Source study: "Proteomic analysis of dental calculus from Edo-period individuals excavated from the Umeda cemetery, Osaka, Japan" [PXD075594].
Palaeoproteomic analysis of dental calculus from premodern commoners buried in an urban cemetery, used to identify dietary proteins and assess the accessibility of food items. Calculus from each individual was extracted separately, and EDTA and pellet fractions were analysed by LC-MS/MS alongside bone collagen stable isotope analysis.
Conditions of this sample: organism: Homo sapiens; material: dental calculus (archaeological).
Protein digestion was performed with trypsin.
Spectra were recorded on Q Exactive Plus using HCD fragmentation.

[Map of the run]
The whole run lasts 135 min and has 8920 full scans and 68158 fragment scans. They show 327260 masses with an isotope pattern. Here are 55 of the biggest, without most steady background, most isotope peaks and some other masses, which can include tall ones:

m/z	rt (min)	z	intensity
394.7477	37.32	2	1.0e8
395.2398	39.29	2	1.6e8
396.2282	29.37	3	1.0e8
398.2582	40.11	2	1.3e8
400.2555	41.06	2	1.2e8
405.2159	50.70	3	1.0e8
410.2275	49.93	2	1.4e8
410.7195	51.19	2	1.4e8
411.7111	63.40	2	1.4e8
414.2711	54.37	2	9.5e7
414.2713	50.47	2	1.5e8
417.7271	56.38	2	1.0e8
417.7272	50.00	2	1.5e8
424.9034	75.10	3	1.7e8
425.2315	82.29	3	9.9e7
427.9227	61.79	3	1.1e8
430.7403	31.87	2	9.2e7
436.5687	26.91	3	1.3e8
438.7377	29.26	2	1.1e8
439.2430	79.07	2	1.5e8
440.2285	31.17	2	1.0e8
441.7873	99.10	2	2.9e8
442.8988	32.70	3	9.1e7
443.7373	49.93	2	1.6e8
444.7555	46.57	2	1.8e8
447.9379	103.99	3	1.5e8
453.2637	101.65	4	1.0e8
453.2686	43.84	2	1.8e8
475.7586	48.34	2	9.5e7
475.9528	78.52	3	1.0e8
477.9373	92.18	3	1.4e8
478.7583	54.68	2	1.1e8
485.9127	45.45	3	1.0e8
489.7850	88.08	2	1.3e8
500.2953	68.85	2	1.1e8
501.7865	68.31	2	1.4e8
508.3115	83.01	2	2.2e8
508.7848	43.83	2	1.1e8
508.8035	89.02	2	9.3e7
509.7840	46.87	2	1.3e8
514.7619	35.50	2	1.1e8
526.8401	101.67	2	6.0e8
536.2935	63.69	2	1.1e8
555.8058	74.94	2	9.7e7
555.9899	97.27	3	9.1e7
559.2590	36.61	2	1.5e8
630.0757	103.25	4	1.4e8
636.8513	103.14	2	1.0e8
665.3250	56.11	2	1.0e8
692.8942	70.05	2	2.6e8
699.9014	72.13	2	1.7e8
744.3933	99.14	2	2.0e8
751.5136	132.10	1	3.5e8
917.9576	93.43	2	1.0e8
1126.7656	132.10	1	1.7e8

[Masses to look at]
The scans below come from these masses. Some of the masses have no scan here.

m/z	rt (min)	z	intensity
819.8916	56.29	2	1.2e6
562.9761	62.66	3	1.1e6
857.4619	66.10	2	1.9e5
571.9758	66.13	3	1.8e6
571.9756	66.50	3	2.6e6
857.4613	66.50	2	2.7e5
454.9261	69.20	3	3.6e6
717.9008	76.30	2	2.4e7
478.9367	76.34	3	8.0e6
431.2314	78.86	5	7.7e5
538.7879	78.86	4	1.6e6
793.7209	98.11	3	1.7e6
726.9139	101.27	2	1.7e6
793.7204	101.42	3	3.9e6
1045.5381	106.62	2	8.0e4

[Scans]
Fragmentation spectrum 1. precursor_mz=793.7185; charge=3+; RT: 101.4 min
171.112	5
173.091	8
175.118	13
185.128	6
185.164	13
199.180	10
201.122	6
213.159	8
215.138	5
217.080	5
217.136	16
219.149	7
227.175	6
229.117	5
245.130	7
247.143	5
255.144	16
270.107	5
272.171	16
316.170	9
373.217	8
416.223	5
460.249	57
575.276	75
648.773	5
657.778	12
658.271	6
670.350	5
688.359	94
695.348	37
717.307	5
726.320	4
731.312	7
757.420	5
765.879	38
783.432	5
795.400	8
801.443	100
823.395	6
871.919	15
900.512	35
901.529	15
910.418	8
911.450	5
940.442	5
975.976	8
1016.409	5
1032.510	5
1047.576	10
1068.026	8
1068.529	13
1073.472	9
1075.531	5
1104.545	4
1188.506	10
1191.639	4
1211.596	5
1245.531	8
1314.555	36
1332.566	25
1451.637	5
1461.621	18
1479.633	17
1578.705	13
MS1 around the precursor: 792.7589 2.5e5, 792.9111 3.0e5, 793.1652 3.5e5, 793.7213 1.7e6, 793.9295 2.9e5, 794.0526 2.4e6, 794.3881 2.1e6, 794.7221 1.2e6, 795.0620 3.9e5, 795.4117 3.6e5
Top candidate: ATDSAVLHDYDGSFVILDSTPR 99%
Peak assignments:
mz,ion
175.118,y1
272.171,y2
373.217,y3
460.249,y4
575.276,y5
688.359,y6
801.443,y7
900.512,y8
1047.576,y9
1191.639,y11
173.091,b2
795.400,b8
910.418,b9
1188.506,b11
1245.531,b12
1332.566,b13
1479.633,b14
1578.705,b15
255.144,y2-NH3
670.350,y6-H2O
783.432,y7-H2O
270.107,b3-H2O
1314.555,b13-H2O
657.778,b13-H2O++
1461.621,b14-H2O
731.312,b14-H2O++
1451.637,a14
171.112,internal-AV
185.164,internal-VL-CO
199.180,internal-IL-CO
201.122,internal-LD-CO
213.159,internal-VL
217.080,internal-TD
219.149,internal-FV-CO
227.175,internal-IL
229.117,internal-LD
247.143,internal-FV

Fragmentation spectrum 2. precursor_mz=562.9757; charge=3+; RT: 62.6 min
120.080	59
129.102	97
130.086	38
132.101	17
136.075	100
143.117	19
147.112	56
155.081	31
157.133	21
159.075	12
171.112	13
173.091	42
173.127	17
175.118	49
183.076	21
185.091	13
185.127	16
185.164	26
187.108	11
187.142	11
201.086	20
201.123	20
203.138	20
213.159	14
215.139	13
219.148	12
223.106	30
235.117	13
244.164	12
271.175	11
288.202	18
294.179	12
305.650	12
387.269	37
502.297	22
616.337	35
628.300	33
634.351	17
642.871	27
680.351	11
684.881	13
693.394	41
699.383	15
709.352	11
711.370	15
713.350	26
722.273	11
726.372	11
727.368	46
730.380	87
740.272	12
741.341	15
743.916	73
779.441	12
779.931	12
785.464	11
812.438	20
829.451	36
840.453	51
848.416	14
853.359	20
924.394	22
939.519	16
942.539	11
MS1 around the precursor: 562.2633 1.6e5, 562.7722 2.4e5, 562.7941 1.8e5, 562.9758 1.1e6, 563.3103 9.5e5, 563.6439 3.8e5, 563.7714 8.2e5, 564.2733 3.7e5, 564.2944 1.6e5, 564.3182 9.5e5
Top candidate: EATTSRVLVNNDVLR 99%
Peak assignments:
mz,ion
175.118,y1
288.202,y2
387.269,y3
502.297,y4
616.337,y5
730.380,y6
829.451,y7
942.539,y8
642.871,y11++
693.394,y12++
743.916,y13++
779.441,y14++
201.086,b2
271.175,y2-NH3
713.350,y6-NH3
634.351,y11-NH3++
684.881,y12-NH3++
183.076,b2-H2O
628.300,b6-H2O
727.368,b7-H2O
840.453,b8-H2O
939.519,b9-H2O
173.091,a2
185.164,internal-VL-CO
213.159,internal-VL

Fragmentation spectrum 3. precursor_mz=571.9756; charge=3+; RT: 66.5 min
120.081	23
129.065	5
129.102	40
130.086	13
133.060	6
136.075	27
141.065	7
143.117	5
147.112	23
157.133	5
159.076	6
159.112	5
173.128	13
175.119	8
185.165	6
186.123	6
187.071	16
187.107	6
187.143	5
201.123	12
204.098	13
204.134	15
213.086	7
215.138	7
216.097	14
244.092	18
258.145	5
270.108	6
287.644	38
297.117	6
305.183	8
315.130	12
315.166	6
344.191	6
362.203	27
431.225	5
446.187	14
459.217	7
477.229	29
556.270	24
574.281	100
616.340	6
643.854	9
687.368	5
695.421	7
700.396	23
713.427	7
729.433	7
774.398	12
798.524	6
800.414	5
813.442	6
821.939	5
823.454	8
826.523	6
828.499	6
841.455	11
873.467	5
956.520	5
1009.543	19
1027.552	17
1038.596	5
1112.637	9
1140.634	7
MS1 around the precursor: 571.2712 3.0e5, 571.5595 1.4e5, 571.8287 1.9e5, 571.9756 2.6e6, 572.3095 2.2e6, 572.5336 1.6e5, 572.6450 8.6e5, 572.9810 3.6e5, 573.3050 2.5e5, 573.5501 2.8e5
Top candidate: ADQLVRGTVSLPN(deam)GTGK 99%
Peak assignments:
mz,ion
147.112,y1
204.134,y2
305.183,y3
362.203,y4
477.229,y5
574.281,y6
287.644,y6++
687.368,y7
774.398,y8
873.467,y9
643.854,y13++
700.396,y14++
821.939,y16++
187.071,b2
315.130,b3
841.455,b8
1027.552,b10
1140.634,b11
129.102,y1-H2O
130.086,y1-NH3
186.123,y2-H2O
187.107,y2-NH3
344.191,y4-H2O
459.217,y5-H2O
556.270,y6-H2O
297.117,b3-H2O
1009.543,b10-H2O
159.076,a2
1112.637,a11
173.128,internal-TV-CO
201.123,internal-TV
213.086,internal-PN(deam)
216.097,internal-GTG
244.092,internal-DQ
258.145,internal-GTV
270.108,internal-PN(deam)G

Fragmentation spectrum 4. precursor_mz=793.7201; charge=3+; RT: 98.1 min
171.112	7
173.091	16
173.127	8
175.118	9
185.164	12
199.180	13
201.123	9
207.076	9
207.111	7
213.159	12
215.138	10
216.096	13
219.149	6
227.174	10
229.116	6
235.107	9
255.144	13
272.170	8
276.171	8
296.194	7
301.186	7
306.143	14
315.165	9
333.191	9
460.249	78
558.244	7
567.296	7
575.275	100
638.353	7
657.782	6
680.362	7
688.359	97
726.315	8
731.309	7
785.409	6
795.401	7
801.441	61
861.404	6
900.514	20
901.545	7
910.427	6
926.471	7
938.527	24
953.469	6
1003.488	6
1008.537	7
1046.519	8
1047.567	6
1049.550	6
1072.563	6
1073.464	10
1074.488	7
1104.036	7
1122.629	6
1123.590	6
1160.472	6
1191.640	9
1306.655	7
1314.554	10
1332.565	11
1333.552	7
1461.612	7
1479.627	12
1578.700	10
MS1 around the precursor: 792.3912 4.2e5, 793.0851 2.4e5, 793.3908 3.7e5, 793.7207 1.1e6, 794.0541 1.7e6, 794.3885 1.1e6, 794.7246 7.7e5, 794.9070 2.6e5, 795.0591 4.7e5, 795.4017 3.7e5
Same precursor as scan 1, but 3 min earlier. Recurring here: scan 1's y2, y4, y5, y6, y7, y8, y9 and y11.
Top candidate: ATDSAVLHDYDGSFVILDSTPR 99%
Peak assignments:
mz,ion
175.118,y1
272.170,y2
460.249,y4
575.275,y5
688.359,y6
801.441,y7
900.514,y8
1047.567,y9
1191.640,y11
1306.655,y12
861.404,y15++
1046.519,y19++
1104.036,y20++
173.091,b2
795.401,b8
910.427,b9
1332.565,b13
1479.627,b14
1578.700,b15
255.144,y2-NH3
558.244,y5-NH3
1314.554,b13-H2O
657.782,b13-H2O++
1461.612,b14-H2O
731.309,b14-H2O++
171.112,internal-AV
185.164,internal-VL-CO
199.180,internal-IL-CO
201.123,internal-LD-CO
207.111,internal-SF-CO
213.159,internal-VL
227.174,internal-IL
229.116,internal-LD
235.107,internal-SF

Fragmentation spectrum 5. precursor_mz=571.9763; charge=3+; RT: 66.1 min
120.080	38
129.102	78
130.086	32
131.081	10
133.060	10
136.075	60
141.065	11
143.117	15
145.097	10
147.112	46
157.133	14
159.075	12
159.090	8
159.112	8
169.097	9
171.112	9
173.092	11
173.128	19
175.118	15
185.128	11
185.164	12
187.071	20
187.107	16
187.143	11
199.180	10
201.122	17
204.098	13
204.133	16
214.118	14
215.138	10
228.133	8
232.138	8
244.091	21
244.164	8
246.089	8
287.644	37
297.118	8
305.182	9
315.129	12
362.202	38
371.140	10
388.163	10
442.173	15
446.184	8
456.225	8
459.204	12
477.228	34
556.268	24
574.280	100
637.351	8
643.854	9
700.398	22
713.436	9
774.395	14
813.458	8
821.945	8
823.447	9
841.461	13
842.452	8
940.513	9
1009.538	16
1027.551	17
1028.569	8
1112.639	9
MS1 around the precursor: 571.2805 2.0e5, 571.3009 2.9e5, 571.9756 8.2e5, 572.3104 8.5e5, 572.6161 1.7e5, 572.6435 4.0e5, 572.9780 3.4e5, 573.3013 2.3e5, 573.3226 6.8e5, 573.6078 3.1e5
The same precursor as scan 3 and at about the same time. The peaks in common include scan 3's y4, y5, y6, y6++, y8, y13++, y14++ and y16++.
Top candidate: ADQLVRGTVSLPN(deam)GTGK 99%
Peak assignments:
mz,ion
147.112,y1
204.133,y2
305.182,y3
362.202,y4
477.228,y5
574.280,y6
287.644,y6++
774.395,y8
643.854,y13++
700.398,y14++
821.945,y16++
187.071,b2
315.129,b3
940.513,b9
1027.551,b10
129.102,y1-H2O
130.086,y1-NH3
187.107,y2-NH3
173.092,y4-NH3++
556.268,y6-H2O
297.118,b3-H2O
823.447,b8-H2O
1009.538,b10-H2O
159.075,a2
173.128,internal-TV-CO
201.122,internal-TV
244.091,internal-DQ

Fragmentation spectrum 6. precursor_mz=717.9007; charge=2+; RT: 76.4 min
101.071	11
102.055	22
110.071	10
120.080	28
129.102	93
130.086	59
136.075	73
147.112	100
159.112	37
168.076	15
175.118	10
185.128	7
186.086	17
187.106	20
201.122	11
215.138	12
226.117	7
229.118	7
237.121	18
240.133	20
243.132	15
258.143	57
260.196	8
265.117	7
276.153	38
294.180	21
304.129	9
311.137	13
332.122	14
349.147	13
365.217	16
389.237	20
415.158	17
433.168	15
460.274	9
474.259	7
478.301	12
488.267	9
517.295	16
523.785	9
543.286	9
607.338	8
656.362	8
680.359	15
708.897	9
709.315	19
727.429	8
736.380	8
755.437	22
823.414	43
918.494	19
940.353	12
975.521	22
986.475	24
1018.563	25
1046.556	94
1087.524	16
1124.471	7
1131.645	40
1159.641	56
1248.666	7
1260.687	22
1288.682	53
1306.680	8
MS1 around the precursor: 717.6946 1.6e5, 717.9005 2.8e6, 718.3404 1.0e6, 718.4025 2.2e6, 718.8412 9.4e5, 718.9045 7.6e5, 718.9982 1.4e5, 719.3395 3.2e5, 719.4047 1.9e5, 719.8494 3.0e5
Top candidate: SVAERIVYGALEK 99%
Peak assignments:
mz,ion
147.112,y1
276.153,y2
389.237,y3
460.274,y4
517.295,y5
680.359,y6
187.106,b2
258.143,b3
543.286,b5
656.362,b6
755.437,b7
918.494,b8
975.521,b9
488.267,b9++
1046.556,b10
523.785,b10++
1159.641,b11
1288.682,b12
129.102,y1-H2O
130.086,y1-NH3
240.133,b3-H2O
159.112,a2
1018.563,a10
1131.645,a11
1260.687,a12
708.897,precursor-H2O++
185.128,internal-AL
215.138,internal-LE-CO
243.132,internal-LE
102.055,imm. E
136.075,imm. Y

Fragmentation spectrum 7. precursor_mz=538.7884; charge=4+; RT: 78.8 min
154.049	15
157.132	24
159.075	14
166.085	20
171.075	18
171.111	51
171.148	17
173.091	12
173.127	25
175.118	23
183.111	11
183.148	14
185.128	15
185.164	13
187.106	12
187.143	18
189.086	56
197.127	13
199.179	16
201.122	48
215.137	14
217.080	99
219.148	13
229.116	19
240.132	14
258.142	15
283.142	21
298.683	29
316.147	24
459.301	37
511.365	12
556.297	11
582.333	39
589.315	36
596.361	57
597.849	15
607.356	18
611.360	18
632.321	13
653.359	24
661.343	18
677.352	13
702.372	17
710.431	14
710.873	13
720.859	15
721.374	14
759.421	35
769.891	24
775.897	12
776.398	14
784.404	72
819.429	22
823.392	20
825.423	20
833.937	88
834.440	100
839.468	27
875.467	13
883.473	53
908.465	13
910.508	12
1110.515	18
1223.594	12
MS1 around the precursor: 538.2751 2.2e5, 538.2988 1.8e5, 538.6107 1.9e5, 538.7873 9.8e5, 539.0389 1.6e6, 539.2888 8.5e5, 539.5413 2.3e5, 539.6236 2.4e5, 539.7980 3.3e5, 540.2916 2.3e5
Top candidate: GISEVVFDRGGYLYHGRVK 99%
Peak assignments:
mz,ion
459.301,y4
596.361,y5
298.683,y5++
759.421,y6
653.359,y11++
710.873,y12++
784.404,y13++
833.937,y14++
556.297,y14+++
883.473,y15++
589.315,y15+++
661.343,y17+++
171.111,b2
258.142,b3
775.897,y13-NH3++
825.423,y14-NH3++
240.132,b3-H2O
316.147,internal-SEV
776.398,y13-NH3++ 13C
834.440,y14++ 13C

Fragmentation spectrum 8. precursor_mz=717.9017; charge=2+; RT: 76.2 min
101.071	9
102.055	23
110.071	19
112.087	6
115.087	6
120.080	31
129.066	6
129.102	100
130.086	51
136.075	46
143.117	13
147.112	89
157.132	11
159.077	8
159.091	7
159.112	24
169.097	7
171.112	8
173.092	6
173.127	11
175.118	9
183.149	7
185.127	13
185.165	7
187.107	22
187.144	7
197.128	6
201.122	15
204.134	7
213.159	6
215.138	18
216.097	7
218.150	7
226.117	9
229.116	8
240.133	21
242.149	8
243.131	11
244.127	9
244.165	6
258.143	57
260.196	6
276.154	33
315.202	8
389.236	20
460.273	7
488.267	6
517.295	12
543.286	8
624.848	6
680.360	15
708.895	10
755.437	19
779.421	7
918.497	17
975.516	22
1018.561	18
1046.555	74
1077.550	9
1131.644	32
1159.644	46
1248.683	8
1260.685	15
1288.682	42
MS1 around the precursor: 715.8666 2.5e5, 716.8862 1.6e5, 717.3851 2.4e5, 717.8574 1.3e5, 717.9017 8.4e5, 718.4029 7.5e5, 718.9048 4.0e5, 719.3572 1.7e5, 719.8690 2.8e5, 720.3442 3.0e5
Same precursor as scan 6 and at about the same time. Shared peaks include scan 6's b11, b12, y1, y2, y3, y4, y5 and y6.
Top candidate: SVAERIVYGALEK 99%
Peak assignments:
mz,ion
147.112,y1
276.154,y2
389.236,y3
460.273,y4
517.295,y5
680.360,y6
779.421,y7
1248.683,y11
624.848,y11++
187.107,b2
258.143,b3
543.286,b5
755.437,b7
918.497,b8
975.516,b9
488.267,b9++
1046.555,b10
1159.644,b11
1288.682,b12
129.102,y1-H2O
130.086,y1-NH3
169.097,b2-H2O
240.133,b3-H2O
159.112,a2
1018.561,a10
1131.644,a11
1260.685,a12
708.895,precursor-H2O++
101.071,internal-GA-CO
129.066,internal-GA
143.117,internal-VA-CO
157.132,internal-AL-CO
171.112,internal-VA
185.127,internal-AL
185.165,internal-IV-CO
213.159,internal-IV
215.138,internal-LE-CO
242.149,internal-GAL
243.131,internal-LE
102.055,imm. E
112.087,imm. R-NH3
136.075,imm. Y

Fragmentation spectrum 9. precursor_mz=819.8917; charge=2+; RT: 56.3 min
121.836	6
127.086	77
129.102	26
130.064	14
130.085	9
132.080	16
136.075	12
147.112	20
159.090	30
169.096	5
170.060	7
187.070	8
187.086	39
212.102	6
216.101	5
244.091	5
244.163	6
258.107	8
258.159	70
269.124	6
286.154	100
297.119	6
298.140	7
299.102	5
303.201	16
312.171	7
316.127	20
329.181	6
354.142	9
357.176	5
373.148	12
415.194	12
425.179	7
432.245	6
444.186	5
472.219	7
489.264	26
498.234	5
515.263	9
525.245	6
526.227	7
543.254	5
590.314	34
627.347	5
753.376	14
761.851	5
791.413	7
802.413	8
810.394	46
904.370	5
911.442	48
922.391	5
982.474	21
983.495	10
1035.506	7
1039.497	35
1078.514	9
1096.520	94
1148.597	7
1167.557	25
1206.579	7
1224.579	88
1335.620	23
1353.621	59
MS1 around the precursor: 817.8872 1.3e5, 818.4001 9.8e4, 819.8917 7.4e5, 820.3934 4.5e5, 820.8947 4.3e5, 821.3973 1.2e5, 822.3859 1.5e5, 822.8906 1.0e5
Top candidate: VWEGAGGATGYTGEGVK 98%
Peak assignments:
mz,ion
147.112,y1
303.201,y3
432.245,y4
489.264,y5
590.314,y6
753.376,y7
810.394,y8
911.442,y9
982.474,y10
1039.497,y11
1096.520,y12
1167.557,y13
1224.579,y14
1353.621,y15
286.154,b2
415.194,b3
472.219,b4
543.254,b5
129.102,y1-H2O
130.085,y1-NH3
1078.514,y12-H2O
1206.579,y14-H2O
1335.620,y15-H2O
525.245,b5-H2O
258.159,a2
187.070,internal-EG
244.091,internal-GEG
258.107,internal-EGA
316.127,internal-WE
373.148,internal-WEG
444.186,internal-WEGA
136.075,imm. Y
159.090,imm. W

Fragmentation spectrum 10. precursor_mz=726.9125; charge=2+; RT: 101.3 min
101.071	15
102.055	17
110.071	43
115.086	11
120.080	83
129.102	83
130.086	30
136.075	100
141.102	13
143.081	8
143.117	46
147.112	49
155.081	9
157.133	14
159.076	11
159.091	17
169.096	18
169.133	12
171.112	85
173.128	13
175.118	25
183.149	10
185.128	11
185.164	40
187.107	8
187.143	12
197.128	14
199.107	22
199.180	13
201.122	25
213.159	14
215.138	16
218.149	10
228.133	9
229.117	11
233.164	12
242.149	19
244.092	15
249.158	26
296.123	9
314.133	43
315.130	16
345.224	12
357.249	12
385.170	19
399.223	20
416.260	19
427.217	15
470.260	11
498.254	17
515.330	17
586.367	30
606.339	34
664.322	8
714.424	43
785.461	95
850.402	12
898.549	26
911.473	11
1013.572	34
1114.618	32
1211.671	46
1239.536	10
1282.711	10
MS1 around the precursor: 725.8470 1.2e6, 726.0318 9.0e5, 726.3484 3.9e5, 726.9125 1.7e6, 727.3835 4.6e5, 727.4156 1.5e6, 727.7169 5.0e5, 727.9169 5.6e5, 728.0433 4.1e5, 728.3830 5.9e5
Top candidate: AVAPTDIAQAVAGIR 99%
Peak assignments:
mz,ion
175.118,y1
345.224,y3
416.260,y4
515.330,y5
586.367,y6
714.424,y7
785.461,y8
898.549,y9
1013.572,y10
1114.618,y11
1211.671,y12
606.339,y12++
1282.711,y13
171.112,b2
242.149,b3
143.117,a2
228.133,internal-VAG
296.123,internal-PTD-H2O
314.133,internal-PTD
385.170,internal-APTD
427.217,internal-PTDI
498.254,internal-PTDIA
101.071,imm. Q

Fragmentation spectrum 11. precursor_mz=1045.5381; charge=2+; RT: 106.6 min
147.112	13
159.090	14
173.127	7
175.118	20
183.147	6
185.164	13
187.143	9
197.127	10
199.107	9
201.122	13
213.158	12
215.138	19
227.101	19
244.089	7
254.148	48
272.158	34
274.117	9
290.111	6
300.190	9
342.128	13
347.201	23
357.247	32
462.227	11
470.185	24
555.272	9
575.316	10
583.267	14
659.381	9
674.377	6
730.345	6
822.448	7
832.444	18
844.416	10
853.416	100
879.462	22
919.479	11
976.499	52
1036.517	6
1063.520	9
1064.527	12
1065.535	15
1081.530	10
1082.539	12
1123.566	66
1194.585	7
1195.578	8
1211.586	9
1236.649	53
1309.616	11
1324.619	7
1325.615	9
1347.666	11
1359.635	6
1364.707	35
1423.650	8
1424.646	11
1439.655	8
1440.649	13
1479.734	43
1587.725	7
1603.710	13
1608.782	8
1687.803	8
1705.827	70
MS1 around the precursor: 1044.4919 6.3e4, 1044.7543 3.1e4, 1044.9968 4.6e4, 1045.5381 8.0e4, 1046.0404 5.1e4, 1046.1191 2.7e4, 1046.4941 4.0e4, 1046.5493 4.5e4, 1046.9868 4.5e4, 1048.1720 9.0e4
Top candidate: ITGLPEN(deam)QIFGSGTVLDTAR 98%
Peak assignments:
mz,ion
175.118,y1
347.201,y3
462.227,y4
575.316,y5
674.377,y6
832.444,y8
919.479,y9
976.499,y10
1123.566,y11
1236.649,y12
1364.707,y13
1479.734,y14
1608.782,y15
1705.827,y16
853.416,y16++
215.138,b2
272.158,b3
1687.803,y16-H2O
844.416,y16-H2O++
197.127,b2-H2O
254.148,b3-H2O
187.143,a2
173.127,internal-TV-CO
185.164,internal-VL-CO
199.107,internal-PE-CO
201.122,internal-TV
213.158,internal-VL
227.101,internal-PE
244.089,internal-N(deam)Q
342.128,internal-PEN(deam)
470.185,internal-PEN(deam)Q
583.267,internal-PEN(deam)QI

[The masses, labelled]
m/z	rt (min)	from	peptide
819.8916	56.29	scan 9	VWEGAGGATGYTGEGVK
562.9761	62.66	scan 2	EATTSRVLVNNDVLR
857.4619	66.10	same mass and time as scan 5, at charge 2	ADQLVRGTVSLPN(deam)GTGK
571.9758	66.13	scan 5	ADQLVRGTVSLPN(deam)GTGK
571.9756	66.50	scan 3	ADQLVRGTVSLPN(deam)GTGK
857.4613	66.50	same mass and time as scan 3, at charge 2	ADQLVRGTVSLPN(deam)GTGK
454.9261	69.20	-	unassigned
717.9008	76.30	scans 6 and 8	SVAERIVYGALEK
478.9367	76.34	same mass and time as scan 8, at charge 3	SVAERIVYGALEK
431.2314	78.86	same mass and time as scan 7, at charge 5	GISEVVFDRGGYLYHGRVK
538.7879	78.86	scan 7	GISEVVFDRGGYLYHGRVK
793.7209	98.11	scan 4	ATDSAVLHDYDGSFVILDSTPR
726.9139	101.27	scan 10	AVAPTDIAQAVAGIR
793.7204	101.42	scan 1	ATDSAVLHDYDGSFVILDSTPR
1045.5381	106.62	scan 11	ITGLPEN(deam)QIFGSGTVLDTAR